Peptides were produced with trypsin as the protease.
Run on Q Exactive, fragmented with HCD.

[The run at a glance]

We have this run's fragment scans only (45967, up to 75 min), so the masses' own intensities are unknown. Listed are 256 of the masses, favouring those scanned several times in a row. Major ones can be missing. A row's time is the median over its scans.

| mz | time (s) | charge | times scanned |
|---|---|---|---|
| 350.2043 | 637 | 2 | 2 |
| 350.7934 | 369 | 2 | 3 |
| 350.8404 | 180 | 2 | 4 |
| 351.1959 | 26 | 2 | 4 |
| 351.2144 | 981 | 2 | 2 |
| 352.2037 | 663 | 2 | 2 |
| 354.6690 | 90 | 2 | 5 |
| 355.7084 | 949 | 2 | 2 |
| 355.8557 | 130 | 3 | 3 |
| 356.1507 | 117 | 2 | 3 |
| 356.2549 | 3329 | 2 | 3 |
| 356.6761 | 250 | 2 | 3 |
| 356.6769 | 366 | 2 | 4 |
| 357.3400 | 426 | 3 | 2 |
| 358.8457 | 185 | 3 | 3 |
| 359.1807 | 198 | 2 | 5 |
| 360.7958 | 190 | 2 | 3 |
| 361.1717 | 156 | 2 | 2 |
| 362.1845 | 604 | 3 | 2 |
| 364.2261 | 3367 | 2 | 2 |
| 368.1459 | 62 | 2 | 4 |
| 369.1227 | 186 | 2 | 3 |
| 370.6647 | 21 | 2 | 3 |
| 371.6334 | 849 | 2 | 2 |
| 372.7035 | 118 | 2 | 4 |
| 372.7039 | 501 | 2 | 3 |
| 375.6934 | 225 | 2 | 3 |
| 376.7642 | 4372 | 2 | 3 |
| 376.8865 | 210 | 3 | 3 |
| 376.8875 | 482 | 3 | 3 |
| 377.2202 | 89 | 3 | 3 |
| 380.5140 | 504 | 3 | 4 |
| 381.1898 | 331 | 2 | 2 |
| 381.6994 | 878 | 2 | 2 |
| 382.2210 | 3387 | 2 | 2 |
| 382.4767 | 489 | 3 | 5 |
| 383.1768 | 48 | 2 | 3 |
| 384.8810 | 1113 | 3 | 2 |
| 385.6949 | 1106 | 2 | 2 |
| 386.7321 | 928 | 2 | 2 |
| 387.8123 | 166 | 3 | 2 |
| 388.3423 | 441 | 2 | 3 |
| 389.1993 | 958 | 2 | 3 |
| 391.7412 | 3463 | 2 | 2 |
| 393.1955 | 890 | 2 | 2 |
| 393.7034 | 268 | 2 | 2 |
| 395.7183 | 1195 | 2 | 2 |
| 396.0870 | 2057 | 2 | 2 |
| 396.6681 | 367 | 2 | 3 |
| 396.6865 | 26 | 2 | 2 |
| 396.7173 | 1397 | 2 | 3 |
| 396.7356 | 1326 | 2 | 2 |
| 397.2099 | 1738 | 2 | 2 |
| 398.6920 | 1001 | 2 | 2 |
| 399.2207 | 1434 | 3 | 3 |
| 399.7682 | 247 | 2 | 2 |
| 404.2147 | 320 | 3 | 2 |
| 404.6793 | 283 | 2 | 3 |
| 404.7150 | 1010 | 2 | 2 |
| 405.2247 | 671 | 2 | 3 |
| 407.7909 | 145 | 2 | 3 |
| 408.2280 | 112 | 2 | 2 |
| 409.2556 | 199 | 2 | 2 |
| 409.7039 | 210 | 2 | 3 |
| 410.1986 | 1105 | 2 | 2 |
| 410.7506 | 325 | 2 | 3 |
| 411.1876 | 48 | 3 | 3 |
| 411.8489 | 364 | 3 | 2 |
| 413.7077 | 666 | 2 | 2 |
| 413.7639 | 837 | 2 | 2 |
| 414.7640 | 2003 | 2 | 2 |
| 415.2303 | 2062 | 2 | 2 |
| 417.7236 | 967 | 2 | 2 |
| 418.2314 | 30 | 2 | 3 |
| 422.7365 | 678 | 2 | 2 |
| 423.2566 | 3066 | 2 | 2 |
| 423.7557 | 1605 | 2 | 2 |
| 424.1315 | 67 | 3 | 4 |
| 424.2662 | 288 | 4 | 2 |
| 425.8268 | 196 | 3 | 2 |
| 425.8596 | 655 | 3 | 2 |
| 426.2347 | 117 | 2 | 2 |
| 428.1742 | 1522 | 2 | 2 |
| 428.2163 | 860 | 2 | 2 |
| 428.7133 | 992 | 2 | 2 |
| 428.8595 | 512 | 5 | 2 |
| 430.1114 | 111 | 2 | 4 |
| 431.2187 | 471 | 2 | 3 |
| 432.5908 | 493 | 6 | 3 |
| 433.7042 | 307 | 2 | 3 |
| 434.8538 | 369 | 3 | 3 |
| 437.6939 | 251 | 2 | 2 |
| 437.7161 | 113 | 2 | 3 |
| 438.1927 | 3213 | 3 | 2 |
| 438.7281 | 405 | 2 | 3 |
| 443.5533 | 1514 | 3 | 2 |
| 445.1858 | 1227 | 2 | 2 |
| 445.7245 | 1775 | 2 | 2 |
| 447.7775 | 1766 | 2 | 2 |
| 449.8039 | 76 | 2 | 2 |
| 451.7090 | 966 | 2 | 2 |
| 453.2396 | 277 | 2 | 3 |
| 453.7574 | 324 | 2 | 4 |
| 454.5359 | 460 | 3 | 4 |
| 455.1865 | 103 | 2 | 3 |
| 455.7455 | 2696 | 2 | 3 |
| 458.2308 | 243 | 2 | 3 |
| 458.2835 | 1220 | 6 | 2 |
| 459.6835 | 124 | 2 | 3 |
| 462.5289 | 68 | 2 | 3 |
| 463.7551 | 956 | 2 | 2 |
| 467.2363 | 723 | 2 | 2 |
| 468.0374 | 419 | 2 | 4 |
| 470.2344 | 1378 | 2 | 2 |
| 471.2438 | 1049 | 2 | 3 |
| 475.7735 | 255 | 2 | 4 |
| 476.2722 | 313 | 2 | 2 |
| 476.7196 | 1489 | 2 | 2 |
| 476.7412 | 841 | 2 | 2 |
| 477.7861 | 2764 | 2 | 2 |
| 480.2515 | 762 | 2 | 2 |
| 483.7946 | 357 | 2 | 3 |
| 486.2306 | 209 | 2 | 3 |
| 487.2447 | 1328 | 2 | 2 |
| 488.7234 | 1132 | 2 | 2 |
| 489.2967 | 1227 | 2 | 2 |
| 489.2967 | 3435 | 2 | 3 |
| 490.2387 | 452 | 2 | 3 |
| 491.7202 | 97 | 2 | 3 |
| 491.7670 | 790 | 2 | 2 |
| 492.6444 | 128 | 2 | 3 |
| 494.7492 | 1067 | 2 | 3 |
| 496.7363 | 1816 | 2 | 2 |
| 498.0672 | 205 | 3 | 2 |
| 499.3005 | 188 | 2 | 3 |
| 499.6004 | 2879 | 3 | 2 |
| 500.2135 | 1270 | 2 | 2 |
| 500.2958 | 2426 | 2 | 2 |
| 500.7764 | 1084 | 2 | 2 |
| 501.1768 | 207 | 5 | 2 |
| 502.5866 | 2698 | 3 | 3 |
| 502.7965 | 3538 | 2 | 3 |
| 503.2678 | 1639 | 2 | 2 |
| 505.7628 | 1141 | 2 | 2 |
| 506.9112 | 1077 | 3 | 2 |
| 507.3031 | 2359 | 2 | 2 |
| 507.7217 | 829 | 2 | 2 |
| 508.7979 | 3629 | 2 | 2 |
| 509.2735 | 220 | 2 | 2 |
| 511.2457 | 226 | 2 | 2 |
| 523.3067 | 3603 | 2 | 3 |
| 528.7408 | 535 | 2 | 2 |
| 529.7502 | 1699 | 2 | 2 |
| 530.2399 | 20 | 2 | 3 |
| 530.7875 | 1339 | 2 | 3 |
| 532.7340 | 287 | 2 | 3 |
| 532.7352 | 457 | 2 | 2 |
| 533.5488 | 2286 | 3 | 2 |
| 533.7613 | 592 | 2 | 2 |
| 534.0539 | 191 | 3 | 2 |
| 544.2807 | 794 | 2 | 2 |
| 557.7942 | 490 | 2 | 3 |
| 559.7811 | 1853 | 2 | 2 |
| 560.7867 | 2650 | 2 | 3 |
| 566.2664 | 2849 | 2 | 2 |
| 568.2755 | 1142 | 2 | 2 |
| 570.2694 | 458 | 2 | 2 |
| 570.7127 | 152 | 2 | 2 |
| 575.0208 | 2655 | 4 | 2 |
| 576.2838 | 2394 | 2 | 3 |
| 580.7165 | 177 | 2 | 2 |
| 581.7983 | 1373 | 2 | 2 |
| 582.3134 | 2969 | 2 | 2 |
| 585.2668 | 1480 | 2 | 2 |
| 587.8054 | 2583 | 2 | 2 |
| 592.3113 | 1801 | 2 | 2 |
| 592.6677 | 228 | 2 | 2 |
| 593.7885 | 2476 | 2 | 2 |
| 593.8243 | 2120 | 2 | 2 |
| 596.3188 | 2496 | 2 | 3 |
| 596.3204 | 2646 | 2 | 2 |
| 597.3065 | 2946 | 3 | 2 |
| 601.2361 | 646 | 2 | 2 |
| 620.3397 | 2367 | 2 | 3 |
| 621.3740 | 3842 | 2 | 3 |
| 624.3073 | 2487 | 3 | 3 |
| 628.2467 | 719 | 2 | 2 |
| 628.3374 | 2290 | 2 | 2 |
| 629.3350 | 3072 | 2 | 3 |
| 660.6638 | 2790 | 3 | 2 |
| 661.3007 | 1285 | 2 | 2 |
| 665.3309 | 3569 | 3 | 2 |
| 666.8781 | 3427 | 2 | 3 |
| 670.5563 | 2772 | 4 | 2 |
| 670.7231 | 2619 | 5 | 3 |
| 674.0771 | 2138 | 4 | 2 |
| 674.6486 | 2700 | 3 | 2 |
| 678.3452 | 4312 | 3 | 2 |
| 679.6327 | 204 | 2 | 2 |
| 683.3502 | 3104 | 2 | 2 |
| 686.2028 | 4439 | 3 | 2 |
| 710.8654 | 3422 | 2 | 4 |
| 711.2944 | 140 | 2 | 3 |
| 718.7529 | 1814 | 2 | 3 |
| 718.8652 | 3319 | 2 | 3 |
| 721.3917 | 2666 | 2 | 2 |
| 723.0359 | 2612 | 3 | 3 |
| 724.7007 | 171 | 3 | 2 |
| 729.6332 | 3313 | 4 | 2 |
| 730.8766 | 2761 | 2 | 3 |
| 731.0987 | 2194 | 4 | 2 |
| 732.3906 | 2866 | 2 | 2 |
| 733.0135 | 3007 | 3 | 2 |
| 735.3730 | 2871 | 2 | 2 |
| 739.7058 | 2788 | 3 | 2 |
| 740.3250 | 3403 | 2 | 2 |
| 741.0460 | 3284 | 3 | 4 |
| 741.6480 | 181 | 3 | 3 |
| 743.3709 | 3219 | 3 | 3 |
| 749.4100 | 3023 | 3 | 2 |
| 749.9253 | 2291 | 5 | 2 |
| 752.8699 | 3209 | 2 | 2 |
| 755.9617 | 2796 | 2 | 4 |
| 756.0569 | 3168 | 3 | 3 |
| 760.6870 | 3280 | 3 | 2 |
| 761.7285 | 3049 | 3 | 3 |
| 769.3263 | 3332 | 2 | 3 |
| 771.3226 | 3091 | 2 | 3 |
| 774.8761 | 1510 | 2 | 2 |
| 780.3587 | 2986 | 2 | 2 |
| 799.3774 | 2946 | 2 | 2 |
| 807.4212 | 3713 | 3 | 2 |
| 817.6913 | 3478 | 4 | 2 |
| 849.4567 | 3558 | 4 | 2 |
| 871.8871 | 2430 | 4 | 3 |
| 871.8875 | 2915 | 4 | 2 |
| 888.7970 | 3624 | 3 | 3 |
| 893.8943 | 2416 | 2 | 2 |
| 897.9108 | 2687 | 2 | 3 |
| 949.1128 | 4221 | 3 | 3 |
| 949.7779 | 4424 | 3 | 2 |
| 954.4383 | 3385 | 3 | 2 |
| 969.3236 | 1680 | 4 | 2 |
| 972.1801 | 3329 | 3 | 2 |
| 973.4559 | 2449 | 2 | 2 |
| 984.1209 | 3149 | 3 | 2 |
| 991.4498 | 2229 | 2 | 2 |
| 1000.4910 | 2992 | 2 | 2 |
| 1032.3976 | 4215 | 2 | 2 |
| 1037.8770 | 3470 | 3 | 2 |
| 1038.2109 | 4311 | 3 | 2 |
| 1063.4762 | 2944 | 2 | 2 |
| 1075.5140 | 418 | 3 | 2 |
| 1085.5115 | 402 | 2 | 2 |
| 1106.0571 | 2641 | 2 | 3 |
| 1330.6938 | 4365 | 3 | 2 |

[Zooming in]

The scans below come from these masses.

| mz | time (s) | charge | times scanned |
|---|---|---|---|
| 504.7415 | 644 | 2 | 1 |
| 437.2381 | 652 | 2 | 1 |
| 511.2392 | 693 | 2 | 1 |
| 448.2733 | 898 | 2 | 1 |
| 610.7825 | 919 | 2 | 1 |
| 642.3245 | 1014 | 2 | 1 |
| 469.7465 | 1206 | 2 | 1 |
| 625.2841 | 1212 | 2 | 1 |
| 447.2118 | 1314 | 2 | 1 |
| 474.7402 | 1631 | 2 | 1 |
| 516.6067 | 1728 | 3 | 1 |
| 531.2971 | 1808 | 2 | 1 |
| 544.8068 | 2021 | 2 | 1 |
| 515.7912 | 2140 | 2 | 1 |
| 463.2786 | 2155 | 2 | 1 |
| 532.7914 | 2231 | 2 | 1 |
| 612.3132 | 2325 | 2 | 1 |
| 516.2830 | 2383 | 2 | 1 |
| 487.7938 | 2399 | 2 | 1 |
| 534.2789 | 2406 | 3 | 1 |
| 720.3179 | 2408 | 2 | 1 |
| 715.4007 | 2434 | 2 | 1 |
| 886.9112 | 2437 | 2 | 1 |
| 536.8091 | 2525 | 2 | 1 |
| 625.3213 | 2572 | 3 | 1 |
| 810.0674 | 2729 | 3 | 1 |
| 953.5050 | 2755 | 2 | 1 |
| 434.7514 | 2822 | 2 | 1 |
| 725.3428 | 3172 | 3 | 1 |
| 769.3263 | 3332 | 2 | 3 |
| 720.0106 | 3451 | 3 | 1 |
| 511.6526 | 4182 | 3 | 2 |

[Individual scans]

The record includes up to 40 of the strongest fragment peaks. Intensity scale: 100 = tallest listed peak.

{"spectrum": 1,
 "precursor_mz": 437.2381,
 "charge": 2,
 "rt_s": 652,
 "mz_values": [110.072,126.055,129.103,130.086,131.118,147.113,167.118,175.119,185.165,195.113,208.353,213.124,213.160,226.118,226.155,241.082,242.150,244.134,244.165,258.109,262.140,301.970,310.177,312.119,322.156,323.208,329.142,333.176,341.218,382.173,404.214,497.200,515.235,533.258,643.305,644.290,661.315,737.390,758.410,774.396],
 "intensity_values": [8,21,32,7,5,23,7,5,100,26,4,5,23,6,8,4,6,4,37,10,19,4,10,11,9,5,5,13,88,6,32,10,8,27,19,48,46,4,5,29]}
Annotated peaks:
129.103	y1-H2O
130.086	y1-NH3
147.113	y1
185.165	a2
213.160	b2
242.150	internal LQ
258.109	internal QE
262.140	y2
322.156	y6-H2O^2
323.208	b3-H2O
333.176	y3
341.218	b3
404.214	y4
533.258	y5
643.305	y6-H2O
644.290	y6-NH3
661.315	y6
774.396	y7
Assignment: VLQEAADK, 99%

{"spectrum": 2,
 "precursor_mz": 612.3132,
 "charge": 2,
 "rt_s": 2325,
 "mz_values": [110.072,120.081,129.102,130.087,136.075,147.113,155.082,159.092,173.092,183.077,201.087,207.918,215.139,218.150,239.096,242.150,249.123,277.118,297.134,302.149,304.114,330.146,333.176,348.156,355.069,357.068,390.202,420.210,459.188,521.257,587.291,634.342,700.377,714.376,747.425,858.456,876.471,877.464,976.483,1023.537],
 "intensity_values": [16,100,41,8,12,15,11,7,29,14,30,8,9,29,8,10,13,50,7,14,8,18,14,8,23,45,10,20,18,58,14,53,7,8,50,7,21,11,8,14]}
Annotated peaks:
120.081	immonium F
129.102	y1-H2O
130.087	y1-NH3
147.113	y1
173.092	a2
183.077	b2-H2O
201.087	b2
215.139	internal IT
218.150	y2
249.123	internal FE-CO
277.118	internal FE
304.114	internal TSD
330.146	b3-H2O
333.176	y3
348.156	b3
390.202	internal FEL
420.210	y4
459.188	b4-H2O
521.257	y5
634.342	y6
747.425	y7
858.456	y8-H2O
876.471	y8
1023.537	y9
Assignment: EAFELITSDAK, 99%

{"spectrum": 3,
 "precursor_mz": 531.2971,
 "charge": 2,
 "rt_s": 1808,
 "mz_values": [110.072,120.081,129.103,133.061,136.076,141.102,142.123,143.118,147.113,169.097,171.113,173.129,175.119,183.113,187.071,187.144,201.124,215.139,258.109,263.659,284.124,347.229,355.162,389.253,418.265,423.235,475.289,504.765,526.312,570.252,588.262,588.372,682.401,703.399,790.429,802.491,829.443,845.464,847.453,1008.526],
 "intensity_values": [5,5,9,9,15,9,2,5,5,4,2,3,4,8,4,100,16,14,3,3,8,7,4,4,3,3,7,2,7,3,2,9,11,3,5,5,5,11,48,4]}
Annotated peaks:
129.103	y1-H2O
143.118	internal LG-CO
147.113	y1
171.113	internal LG
173.129	internal SI-CO
183.113	internal SI-H2O
187.144	a2
201.124	internal SI
215.139	b2
347.229	y3
418.265	y4
475.289	y5
588.372	y6
703.399	y7
790.429	y8
829.443	y9-H2O
847.453	y9
Assignment: TLGSDLGASIK, 99%

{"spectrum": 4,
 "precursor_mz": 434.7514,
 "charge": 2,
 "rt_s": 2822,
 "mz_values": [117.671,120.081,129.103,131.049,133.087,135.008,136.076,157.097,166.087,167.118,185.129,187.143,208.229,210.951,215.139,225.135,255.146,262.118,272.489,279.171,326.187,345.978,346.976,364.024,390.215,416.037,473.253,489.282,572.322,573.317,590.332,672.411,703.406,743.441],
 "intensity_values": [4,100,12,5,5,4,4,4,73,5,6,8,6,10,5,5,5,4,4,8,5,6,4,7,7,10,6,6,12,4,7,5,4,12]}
Annotated peaks:
120.081	immonium F
166.087	y1
187.143	internal TL-CO
215.139	internal TL
225.135	b2-H2O
262.118	internal NF
279.171	y2
390.215	b3
489.282	b4
572.322	b5-H2O
590.332	b5
Assignment: KNFVTLF, 95%

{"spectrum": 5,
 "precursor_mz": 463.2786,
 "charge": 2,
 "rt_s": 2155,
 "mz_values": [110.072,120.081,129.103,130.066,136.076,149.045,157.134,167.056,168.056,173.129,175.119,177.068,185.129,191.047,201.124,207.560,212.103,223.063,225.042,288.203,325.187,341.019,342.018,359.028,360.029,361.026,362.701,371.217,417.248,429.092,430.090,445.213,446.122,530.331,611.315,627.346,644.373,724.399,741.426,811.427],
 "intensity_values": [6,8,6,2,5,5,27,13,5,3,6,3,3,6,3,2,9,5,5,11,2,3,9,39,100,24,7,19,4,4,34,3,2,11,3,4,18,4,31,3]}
Annotated peaks:
157.134	a2
175.119	y1
185.129	b2
288.203	y2
325.187	internal IPN
362.701	y6-NH3^2
371.217	y6^2
417.248	y3
530.331	y4
627.346	y5-NH3
644.373	y5
724.399	y6-NH3
741.426	y6
Assignment: AIPNLELR, 95%

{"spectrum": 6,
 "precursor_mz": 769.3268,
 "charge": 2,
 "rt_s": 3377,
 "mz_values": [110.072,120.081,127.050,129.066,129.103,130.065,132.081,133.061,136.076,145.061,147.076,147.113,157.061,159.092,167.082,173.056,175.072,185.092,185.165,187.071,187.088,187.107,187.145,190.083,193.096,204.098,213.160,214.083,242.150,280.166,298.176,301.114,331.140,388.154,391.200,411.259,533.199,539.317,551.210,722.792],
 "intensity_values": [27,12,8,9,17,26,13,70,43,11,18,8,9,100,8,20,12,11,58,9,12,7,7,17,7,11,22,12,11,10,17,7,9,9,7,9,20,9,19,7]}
Annotated peaks: -
Assignment: unassigned

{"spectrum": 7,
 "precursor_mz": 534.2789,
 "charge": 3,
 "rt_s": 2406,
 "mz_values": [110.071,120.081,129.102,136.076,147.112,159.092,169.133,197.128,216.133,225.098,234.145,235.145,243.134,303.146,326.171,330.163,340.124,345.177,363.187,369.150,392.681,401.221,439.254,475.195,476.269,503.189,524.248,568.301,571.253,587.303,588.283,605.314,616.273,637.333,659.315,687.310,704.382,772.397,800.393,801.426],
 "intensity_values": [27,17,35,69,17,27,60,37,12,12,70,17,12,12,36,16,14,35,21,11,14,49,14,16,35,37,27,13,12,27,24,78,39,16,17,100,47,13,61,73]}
Annotated peaks:
110.071	immonium H
129.102	y1-H2O
136.076	immonium Y
147.112	y1
169.133	internal PV-CO
197.128	internal PV
216.133	y2-H2O
234.145	y2
243.134	internal EI
326.171	internal PVE
330.163	internal IES
340.124	internal SDH
345.177	y3-H2O
363.187	y3
401.221	y7^2
439.254	internal LPVE
475.195	a4
476.269	y4
503.189	b4
568.301	internal PVEIE
587.303	y5-H2O
588.283	y5-NH3
605.314	y5
616.273	b5
659.315	a6
687.310	b6
704.382	y6
772.397	a7
800.393	b7
Assignment: YSDHIALPVEIESK, 99%

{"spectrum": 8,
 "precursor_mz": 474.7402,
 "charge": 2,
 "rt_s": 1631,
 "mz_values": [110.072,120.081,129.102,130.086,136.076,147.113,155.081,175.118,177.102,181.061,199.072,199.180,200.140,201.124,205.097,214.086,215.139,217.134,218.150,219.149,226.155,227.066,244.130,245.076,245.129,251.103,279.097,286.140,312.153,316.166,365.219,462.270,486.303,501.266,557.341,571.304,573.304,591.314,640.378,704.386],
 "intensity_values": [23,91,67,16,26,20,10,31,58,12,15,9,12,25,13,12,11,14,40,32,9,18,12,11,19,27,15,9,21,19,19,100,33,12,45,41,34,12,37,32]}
Annotated peaks:
120.081	immonium F
129.102	y1-H2O
130.086	y1-NH3
147.113	y1
200.140	y2-H2O
201.124	y2-NH3
218.150	y2
227.066	b2-H2O
245.076	b2
316.166	internal PFA
365.219	y3
462.270	y4
573.304	y5-H2O
591.314	y5
Assignment: EDIEPFAK, 98%

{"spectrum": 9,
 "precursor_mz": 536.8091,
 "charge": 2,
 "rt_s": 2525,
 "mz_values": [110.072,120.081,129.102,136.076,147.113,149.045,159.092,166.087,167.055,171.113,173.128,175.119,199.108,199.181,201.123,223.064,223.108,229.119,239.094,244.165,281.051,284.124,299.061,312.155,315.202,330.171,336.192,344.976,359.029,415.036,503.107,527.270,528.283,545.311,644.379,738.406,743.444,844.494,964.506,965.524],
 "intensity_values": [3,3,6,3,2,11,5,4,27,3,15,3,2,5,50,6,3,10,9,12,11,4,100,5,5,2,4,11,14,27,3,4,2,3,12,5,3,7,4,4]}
Annotated peaks:
129.102	y1-H2O
147.113	y1
201.123	a2
229.119	b2
244.165	y2
312.155	b3-H2O
315.202	y3
528.283	y5-NH3
545.311	y5
644.379	y6
743.444	y7
844.494	y8
Assignment: DITVVMVAPK, 99%

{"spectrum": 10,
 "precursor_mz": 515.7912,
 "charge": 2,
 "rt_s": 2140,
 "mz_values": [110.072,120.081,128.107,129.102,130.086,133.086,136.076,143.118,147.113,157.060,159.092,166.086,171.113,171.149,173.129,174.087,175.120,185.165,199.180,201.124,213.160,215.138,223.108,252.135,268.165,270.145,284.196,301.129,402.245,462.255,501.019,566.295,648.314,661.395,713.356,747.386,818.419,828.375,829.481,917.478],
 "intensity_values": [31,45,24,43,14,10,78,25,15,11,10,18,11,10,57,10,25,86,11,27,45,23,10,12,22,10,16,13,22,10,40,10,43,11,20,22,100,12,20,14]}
Annotated peaks:
175.120	y1
185.165	a2
213.160	b2
284.196	b3
402.245	y3
648.314	y5
747.386	y6
818.419	y7
917.478	y8
Assignment: LVAVMDNLR, 99%

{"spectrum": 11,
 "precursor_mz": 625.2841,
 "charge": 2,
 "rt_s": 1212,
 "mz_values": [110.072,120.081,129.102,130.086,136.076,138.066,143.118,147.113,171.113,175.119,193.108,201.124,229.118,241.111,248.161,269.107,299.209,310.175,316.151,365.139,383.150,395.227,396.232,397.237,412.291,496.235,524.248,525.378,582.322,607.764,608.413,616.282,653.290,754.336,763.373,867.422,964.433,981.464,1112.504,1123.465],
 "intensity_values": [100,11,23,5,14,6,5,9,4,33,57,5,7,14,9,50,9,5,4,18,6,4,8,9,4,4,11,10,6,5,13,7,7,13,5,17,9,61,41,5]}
Annotated peaks:
110.072	immonium H
136.076	immonium Y
175.119	y1
241.111	a2
269.107	b2
365.139	b3-H2O
383.150	b3
496.235	b4
524.248	y4
616.282	parent-H2O^2
653.290	y5
754.336	y6
867.422	y7
964.433	y8-NH3
981.464	y8
1112.504	y9
Assignment: HMNLTEYADR, 99%

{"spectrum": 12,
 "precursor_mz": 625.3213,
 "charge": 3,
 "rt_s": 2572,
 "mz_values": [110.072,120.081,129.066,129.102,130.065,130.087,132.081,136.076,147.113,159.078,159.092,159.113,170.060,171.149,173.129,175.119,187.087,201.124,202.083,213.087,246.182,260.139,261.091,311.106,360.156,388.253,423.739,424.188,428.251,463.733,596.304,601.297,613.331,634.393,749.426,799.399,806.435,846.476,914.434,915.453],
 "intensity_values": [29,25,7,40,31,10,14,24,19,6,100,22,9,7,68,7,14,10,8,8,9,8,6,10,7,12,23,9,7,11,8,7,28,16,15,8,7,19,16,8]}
Annotated peaks:
120.081	immonium F
129.102	y1-H2O
130.087	y1-NH3
147.113	y1
159.092	immonium W
159.113	y3^2
213.087	internal PD
246.182	y2
360.156	internal PDF
388.253	y4
423.739	y8^2
428.251	b4
596.304	b6-NH3
601.297	internal PDFVAA
613.331	b6
634.393	y6
749.426	y7
799.399	b7
846.476	y8
914.434	b8
Assignment: KGEINAWDNPDFVAAVK, 99%

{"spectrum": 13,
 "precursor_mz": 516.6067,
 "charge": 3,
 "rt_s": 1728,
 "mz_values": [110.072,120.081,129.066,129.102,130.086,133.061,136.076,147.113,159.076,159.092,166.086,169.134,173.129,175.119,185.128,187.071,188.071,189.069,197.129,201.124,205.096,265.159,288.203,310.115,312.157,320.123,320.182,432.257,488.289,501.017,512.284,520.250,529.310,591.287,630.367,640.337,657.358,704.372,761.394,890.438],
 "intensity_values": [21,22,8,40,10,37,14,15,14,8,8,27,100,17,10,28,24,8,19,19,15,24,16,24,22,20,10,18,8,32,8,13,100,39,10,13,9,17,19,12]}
Annotated peaks:
110.072	immonium H
159.076	internal GE-CO
173.129	internal SL-CO
175.119	y1
185.128	internal LA
187.071	internal GE
201.124	internal SL
265.159	y5^2
288.203	y2
310.115	b3
320.182	y6-H2O^2
432.257	y4
512.284	y5-NH3
520.250	b5
529.310	y5
591.287	b6
640.337	y6-NH3
704.372	b7
761.394	b8
890.438	b9
Assignment: DGHPLAIGEQPGSLR via the M+1 peak, 99%

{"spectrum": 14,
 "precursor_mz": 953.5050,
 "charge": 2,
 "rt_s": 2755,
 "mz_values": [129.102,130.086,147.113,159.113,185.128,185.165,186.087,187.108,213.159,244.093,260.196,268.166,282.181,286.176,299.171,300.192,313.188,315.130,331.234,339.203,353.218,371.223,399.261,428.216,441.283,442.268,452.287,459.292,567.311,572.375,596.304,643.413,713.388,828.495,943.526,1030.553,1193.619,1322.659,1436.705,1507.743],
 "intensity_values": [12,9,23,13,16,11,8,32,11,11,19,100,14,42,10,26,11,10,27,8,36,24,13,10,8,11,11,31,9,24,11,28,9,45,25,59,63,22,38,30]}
Annotated peaks:
129.102	y1-H2O
130.086	y1-NH3
147.113	y1
159.113	a2
185.128	internal LA
185.165	internal VL-CO
186.087	internal AN
187.108	b2
213.159	internal VL
244.093	internal NE
260.196	y2
268.166	b3-H2O
282.181	internal SVL-H2O
286.176	b3
299.171	internal LAN
300.192	internal SVL
313.188	internal QAL
315.130	internal ANE
331.234	y3
399.261	b4
428.216	internal LANE
441.283	y4-H2O
442.268	y4-NH3
452.287	b5-H2O
459.292	y4
567.311	b6-NH3
572.375	y5
643.413	y6
713.388	b7
828.495	y8
943.526	y9
1030.553	y10
1193.619	y11
1322.659	y12
1436.705	y13
1507.743	y14
Assignment: VSVLANEYSDGQALQALK, 99%

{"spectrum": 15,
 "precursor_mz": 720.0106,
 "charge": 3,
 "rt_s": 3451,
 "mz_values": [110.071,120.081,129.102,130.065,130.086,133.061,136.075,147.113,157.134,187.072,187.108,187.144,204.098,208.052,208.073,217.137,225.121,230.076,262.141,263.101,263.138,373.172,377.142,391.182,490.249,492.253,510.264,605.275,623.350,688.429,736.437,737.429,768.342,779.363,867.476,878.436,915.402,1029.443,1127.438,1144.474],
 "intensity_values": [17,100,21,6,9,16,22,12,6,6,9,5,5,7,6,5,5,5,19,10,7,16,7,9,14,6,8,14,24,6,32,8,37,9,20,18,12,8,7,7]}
Annotated peaks:
110.071	immonium H
120.081	immonium F
129.102	y1-H2O
130.086	y1-NH3
136.075	immonium Y
147.113	y1
157.134	a2
230.076	internal DN
262.141	y2
263.101	internal FD
373.172	y3-H2O
391.182	y3
490.249	y4
492.253	b5-H2O
510.264	b5
605.275	y5
623.350	b6
736.437	b7
768.342	y6
867.476	b8
915.402	y7
1029.443	y8
1127.438	y9-NH3
1144.474	y9
Assignment: ALSHTLLMFDNFYDVEDK, 99%

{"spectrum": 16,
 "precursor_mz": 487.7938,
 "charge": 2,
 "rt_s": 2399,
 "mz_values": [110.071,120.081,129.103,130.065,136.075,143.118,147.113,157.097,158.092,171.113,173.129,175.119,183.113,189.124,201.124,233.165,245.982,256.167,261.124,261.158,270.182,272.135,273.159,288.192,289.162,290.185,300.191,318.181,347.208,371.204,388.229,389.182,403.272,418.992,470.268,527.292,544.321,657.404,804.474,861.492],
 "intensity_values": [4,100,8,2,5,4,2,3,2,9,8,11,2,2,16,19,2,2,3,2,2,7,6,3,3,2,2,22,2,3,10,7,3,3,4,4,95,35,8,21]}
Annotated peaks:
120.081	immonium F
129.103	internal GV-CO
143.118	a2
157.097	internal GV
158.092	y1-NH3
171.113	b2
175.119	y1
233.165	internal FI-CO
256.167	internal GVV
261.158	internal FI
270.182	internal IGV
272.135	y2-NH3
289.162	y2
290.185	a3
318.181	b3
371.204	y3-NH3
388.229	y3
527.292	y5-NH3
544.321	y5
657.404	y6
804.474	y7
861.492	y8
Assignment: LGFIGVVNR, 99%

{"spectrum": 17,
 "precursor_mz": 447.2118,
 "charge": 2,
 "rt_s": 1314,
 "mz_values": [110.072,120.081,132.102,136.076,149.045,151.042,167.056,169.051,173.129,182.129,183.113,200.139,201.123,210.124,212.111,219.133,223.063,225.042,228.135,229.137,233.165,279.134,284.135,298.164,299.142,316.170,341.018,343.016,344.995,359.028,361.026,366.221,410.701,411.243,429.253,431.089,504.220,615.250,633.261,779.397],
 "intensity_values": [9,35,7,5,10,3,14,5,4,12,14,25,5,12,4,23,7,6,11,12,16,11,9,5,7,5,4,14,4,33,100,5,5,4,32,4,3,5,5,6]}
Annotated peaks:
110.072	immonium H
120.081	immonium F
136.076	immonium Y
233.165	a2
284.135	y2
504.220	y4
615.250	y5-H2O
633.261	y5
Assignment: FLEGYHQ, 65%

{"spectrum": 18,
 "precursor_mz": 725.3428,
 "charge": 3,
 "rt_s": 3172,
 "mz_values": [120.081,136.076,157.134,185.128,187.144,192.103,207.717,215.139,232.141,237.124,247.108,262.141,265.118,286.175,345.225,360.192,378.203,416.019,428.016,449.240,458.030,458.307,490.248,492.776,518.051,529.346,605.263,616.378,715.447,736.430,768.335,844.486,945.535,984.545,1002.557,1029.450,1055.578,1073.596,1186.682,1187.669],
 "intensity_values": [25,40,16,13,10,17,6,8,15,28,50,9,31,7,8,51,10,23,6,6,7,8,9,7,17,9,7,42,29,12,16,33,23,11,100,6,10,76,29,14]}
Against scan 15, the neutral mass is about 16.00 Da heavier. Recurring here: scan 15's b7, y2, y4, y6 and y8.
Annotated peaks:
120.081	immonium F
136.076	immonium Y
157.134	a2
185.128	b2
262.141	y2
490.248	y4
736.430	b7
768.335	y6
1029.450	y8
Assignment: ALSHTLLM(ox)FDNFYDVEDK, 90%

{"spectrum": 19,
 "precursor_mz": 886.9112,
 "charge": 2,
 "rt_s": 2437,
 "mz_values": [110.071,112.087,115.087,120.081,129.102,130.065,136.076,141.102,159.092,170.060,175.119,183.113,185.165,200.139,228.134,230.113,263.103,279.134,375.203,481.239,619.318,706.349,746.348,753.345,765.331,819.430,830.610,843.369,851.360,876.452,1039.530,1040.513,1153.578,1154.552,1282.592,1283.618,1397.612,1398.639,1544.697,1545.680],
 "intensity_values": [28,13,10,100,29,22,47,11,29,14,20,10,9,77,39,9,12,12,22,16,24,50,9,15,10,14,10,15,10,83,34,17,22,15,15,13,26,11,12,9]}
Annotated peaks:
112.087	immonium R-NH3
120.081	immonium F
136.076	immonium Y
175.119	y1
200.139	a2
228.134	b2
230.113	internal TQ
263.103	internal FD
375.203	b3
619.318	y5
706.349	y6
819.430	y7
876.452	y8
1039.530	y9
1282.592	y11
1397.612	y12
1544.697	y13
Assignment: NLFDENYGLSSTQQR via the M+1 peak, 50%; or NLFDEN(deam)YGLSSTQQR, 30%
Deamidation and a 13C precursor both add about 1 Da.

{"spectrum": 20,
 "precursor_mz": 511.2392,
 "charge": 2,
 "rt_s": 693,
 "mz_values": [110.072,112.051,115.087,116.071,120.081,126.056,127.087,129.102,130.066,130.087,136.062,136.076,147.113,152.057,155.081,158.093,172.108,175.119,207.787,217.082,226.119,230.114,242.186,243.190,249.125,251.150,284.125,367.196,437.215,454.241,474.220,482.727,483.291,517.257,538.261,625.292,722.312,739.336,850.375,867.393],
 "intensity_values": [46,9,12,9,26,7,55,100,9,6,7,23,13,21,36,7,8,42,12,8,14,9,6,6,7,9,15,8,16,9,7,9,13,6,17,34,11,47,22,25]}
Annotated peaks:
120.081	immonium F
127.087	a2
155.081	b2
158.093	y1-NH3
175.119	y1
226.119	internal PQ
249.125	internal TF
437.215	y3
482.727	y8^2
538.261	y4
625.292	y5
722.312	y6-NH3
739.336	y6
850.375	y7-NH3
867.393	y7
Assignment: GPQNSTFDR, 99%

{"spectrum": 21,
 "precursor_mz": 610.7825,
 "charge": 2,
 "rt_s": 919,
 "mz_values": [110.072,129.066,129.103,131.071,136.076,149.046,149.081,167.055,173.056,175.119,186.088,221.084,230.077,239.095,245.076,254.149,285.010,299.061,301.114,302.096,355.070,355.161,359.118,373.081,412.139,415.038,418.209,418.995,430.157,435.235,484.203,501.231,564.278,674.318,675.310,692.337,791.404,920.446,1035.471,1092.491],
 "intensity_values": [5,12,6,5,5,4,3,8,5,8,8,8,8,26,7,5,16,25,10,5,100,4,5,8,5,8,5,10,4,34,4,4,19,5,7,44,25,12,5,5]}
Annotated peaks:
129.066	b2
136.076	immonium Y
173.056	internal GD
175.119	y1
186.088	b3
230.077	internal GGD
245.076	internal DE
301.114	b4
302.096	internal GDE
355.161	internal QEP
359.118	internal GGDE
418.209	y3-NH3
430.157	b5
435.235	y3
564.278	y4
675.310	y5-NH3
692.337	y5
791.404	y6
920.446	y7
1035.471	y8
1092.491	y9
Assignment: AGGDEVQEPYR, 99%

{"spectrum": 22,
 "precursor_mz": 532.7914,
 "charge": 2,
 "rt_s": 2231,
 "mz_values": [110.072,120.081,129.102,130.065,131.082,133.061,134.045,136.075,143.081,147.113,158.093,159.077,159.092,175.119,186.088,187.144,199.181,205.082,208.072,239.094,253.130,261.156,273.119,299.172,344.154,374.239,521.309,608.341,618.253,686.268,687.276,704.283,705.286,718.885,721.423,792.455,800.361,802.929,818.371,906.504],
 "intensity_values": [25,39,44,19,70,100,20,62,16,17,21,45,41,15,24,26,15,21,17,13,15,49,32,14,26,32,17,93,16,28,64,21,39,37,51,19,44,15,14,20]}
Annotated peaks:
120.081	immonium F
129.102	y1-H2O
131.082	a2
147.113	y1
159.077	b2
261.156	y3
273.119	b3
299.172	internal NAI
344.154	b4
374.239	y4
521.309	y5
608.341	y6
721.423	y7
792.455	y8
906.504	y9
Assignment: SANAISFLGGK, 99%

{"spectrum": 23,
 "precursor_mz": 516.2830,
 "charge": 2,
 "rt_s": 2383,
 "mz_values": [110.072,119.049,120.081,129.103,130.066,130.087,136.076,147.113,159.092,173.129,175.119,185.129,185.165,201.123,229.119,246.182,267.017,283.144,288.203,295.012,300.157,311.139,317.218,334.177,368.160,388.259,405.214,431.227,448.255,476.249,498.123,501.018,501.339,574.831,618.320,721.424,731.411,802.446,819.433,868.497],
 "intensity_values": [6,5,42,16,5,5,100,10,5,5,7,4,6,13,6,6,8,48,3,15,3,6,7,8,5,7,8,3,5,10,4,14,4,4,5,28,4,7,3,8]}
Annotated peaks:
120.081	immonium F
129.103	y1-H2O
130.087	y1-NH3
136.076	immonium Y
147.113	y1
185.129	internal LA
246.182	y2
283.144	a2
311.139	b2
317.218	y3
334.177	internal GYL
368.160	b3
388.259	y4
405.214	internal GYLA
501.339	y5
721.424	y7
868.497	y8
Assignment: YFGYLAAVK, 99%

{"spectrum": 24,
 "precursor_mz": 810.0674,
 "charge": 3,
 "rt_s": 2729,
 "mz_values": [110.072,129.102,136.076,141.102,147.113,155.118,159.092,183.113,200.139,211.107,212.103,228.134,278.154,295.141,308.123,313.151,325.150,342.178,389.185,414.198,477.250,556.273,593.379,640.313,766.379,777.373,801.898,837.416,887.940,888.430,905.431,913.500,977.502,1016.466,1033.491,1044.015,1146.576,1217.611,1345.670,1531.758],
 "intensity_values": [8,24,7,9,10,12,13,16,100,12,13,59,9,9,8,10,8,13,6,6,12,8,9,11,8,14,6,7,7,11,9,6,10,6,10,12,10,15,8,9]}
Annotated peaks:
110.072	immonium H
129.102	y1-H2O
136.076	immonium Y
147.113	y1
159.092	immonium W
200.139	a2
211.107	b2-NH3
212.103	internal NP
228.134	b2
278.154	y2
295.141	internal PSQ-H2O
313.151	internal PSQ
325.150	b3-NH3
342.178	b3
414.198	internal PSQT
477.250	y4
556.273	internal PSQTAA
640.313	y5
766.379	y12^2
777.373	y6
801.898	y13^2
837.416	y14^2
887.940	y15^2
905.431	y7
1016.466	y8-NH3
1033.491	y8
1044.015	y18^2
1146.576	y9
1217.611	y10
1345.670	y11
1531.758	y12
Assignment: NINPSQTAAWQALQQHYAQMK, 99%

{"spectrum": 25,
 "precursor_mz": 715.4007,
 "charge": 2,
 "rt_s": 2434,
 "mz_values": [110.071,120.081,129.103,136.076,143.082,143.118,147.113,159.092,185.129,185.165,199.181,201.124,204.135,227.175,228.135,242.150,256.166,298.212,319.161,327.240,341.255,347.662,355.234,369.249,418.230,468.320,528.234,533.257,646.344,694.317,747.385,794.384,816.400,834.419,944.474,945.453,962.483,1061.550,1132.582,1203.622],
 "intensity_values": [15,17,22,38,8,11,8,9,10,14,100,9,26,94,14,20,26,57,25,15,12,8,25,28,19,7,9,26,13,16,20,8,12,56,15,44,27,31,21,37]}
Annotated peaks:
129.103	y1-H2O
143.082	internal AA
147.113	y1
185.129	internal LA
199.181	a2
204.135	y2
227.175	b2
228.135	internal VQ
242.150	internal AAV
256.166	internal LAA
298.212	b3
319.161	y3
341.255	a4
355.234	internal LAAV
369.249	b4
418.230	y4
468.320	b5
533.257	y5
646.344	y6
747.385	y7
834.419	y8
944.474	y9-H2O
945.453	y9-NH3
962.483	y9
1061.550	y10
1132.582	y11
1203.622	y12
Assignment: ILAAVQSTLDVDGK, 99%

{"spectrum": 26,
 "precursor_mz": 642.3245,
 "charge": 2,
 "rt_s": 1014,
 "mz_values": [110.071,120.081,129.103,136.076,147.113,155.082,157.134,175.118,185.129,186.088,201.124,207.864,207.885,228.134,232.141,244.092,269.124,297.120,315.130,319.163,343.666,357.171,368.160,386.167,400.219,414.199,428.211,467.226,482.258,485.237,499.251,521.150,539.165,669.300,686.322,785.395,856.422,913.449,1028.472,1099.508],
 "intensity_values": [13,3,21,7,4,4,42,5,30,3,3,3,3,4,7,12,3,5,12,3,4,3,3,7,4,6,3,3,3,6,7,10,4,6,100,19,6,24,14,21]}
Annotated peaks:
157.134	a2
175.118	y1
185.129	b2
228.134	internal GAV
232.141	y2
244.092	internal NE
315.130	internal ADGA
343.666	y6^2
400.219	a5
428.211	b5
499.251	b6
669.300	y6-NH3
686.322	y6
785.395	y7
856.422	y8
913.449	y9
1028.472	y10
1099.508	y11
Assignment: AIADGAVPNNEGR, 99%

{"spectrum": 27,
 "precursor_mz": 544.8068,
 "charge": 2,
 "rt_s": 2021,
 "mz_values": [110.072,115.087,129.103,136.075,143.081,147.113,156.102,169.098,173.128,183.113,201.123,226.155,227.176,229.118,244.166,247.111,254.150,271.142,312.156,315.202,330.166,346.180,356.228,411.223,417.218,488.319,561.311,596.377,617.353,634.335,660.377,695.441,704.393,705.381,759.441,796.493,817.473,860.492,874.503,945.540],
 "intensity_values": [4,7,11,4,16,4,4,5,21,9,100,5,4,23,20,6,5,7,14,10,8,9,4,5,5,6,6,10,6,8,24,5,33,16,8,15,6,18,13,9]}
Against scan 9, this peptide measures about 16.00 Da heavier. Shared peaks include scan 9's b2, y1, y2 and y3. Shifted by that mass: scan 9's y5 to 561.311, y6 to 660.377, y7 to 759.441, y8 to 860.492.
Annotated peaks:
129.103	y1-H2O
147.113	y1
169.098	internal AP
201.123	a2
226.155	y2-H2O
229.118	b2
244.166	y2
247.111	internal VM(ox)
312.156	b3-H2O
315.202	y3
330.166	b3
346.180	internal VVM(ox)
411.223	b4-H2O
417.218	internal VM(ox)VA
561.311	y5
596.377	y6-CH4SO
660.377	y6
695.441	y7-CH4SO
759.441	y7
796.493	y8-CH4SO
860.492	y8
Assignment: DITVVM(ox)VAPK, 99%

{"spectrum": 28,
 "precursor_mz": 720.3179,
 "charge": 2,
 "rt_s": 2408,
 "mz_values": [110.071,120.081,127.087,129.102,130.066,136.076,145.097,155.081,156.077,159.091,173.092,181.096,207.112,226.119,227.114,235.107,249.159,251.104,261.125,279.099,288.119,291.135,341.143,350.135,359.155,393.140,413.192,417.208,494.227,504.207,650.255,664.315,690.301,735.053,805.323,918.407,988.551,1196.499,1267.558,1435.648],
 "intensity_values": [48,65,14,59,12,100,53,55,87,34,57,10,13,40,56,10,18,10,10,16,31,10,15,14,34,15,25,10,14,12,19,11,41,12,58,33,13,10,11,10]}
Annotated peaks:
110.071	immonium H
136.076	immonium Y
145.097	a2
155.081	b2-H2O
156.077	y1
159.091	immonium W
173.092	b2
226.119	b3-H2O
227.114	y2
251.104	internal DY-CO
279.099	internal DY
288.119	internal TAD
341.143	b4-H2O
350.135	internal ADY
359.155	b4
393.140	internal DGGY
413.192	y3
504.207	b5-H2O
690.301	y6
805.323	y7
918.407	y8
1196.499	y10
Assignment: ATADYIDGGYWAH, 99%

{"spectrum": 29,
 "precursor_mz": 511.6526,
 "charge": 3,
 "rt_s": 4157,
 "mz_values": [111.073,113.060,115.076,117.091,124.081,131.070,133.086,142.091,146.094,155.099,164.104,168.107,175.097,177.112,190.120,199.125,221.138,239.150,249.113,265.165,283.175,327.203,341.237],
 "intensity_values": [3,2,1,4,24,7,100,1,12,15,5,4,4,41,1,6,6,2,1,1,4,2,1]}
Annotated peaks: -
Assignment: none found

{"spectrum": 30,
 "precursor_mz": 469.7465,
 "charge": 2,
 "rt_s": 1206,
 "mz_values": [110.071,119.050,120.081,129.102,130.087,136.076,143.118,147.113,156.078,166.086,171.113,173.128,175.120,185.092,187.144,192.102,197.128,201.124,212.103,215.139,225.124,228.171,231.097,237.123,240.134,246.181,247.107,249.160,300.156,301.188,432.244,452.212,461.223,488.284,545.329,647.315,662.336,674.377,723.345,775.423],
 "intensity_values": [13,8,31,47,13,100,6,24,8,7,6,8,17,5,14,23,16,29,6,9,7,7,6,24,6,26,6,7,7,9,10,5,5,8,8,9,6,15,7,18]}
Annotated peaks:
129.102	y1-H2O
130.087	y1-NH3
136.076	immonium Y
147.113	y1
228.171	y2-H2O
231.097	internal TE
237.123	a2
246.181	y2
247.107	b2-H2O
300.156	internal LAD
432.244	y4
461.223	parent-NH3^2
545.329	y5
674.377	y6
775.423	y7
Assignment: YTELADVK, 99%

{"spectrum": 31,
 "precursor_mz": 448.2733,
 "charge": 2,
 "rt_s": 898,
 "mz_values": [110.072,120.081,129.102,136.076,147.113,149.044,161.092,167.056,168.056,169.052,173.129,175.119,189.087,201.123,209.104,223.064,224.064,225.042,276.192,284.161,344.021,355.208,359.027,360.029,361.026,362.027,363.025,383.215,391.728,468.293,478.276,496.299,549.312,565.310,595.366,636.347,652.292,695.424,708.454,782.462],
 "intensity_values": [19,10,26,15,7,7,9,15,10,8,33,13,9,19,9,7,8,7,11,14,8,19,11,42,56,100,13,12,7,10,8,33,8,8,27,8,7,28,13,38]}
Annotated peaks:
110.072	immonium H
129.102	y1-H2O
147.113	y1
173.129	a2
201.123	b2
355.208	y3
383.215	y8-NH3^2
391.728	y8^2
468.293	y4
695.424	y7
Assignment: LSGGILHAK, 99%

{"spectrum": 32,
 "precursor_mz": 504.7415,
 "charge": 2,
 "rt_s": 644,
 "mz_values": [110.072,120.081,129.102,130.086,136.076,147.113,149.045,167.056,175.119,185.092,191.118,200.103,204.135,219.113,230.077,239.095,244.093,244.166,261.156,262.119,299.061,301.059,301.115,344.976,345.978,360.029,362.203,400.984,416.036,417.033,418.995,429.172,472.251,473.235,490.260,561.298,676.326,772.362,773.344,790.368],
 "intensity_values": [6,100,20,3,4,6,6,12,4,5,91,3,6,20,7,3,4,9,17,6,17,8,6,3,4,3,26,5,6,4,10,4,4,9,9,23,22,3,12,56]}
Annotated peaks:
120.081	immonium F
129.102	y1-H2O
130.086	y1-NH3
147.113	y1
191.118	a2
200.103	internal AQ
204.135	y2
219.113	b2
230.077	internal ND
261.156	y3
262.119	internal FN
301.115	internal NDA
362.203	y4
429.172	internal NDAQ
472.251	y5-H2O
473.235	y5-NH3
490.260	y5
561.298	y6
676.326	y7
772.362	y8-H2O
773.344	y8-NH3
790.368	y8
Assignment: AFNDAQTGGK, 99%

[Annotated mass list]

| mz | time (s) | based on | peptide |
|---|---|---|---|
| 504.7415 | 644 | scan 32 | AFNDAQTGGK |
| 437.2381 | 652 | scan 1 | VLQEAADK |
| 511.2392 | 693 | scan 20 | GPQNSTFDR |
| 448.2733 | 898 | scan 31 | LSGGILHAK |
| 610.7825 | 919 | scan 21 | AGGDEVQEPYR |
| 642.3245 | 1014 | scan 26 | AIADGAVPNNEGR |
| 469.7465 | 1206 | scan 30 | YTELADVK |
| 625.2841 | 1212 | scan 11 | HMNLTEYADR |
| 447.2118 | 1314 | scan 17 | FLEGYHQ (uncertain) |
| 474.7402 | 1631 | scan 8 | EDIEPFAK |
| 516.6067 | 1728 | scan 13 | DGHPLAIGEQPGSLR via the M+1 peak |
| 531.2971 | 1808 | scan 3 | TLGSDLGASIK |
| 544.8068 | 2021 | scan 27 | DITVVM(ox)VAPK |
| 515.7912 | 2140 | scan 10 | LVAVMDNLR |
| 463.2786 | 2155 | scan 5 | AIPNLELR |
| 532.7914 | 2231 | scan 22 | SANAISFLGGK |
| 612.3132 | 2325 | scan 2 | EAFELITSDAK |
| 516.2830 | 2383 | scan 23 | YFGYLAAVK |
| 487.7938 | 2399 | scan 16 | LGFIGVVNR |
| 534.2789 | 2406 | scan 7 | YSDHIALPVEIESK |
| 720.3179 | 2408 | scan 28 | ATADYIDGGYWAH |
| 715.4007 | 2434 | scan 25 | ILAAVQSTLDVDGK |
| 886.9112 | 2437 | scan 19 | NLFDENYGLSSTQQR via the M+1 peak (uncertain) |
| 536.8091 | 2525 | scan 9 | DITVVMVAPK |
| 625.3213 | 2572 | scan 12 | KGEINAWDNPDFVAAVK |
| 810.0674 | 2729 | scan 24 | NINPSQTAAWQALQQHYAQMK |
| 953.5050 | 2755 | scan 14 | VSVLANEYSDGQALQALK |
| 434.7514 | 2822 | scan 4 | KNFVTLF |
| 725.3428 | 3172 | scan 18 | ALSHTLLM(ox)FDNFYDVEDK |
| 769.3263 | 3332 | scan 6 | unknown |
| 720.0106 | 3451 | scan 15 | ALSHTLLMFDNFYDVEDK |
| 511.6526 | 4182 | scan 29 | unknown |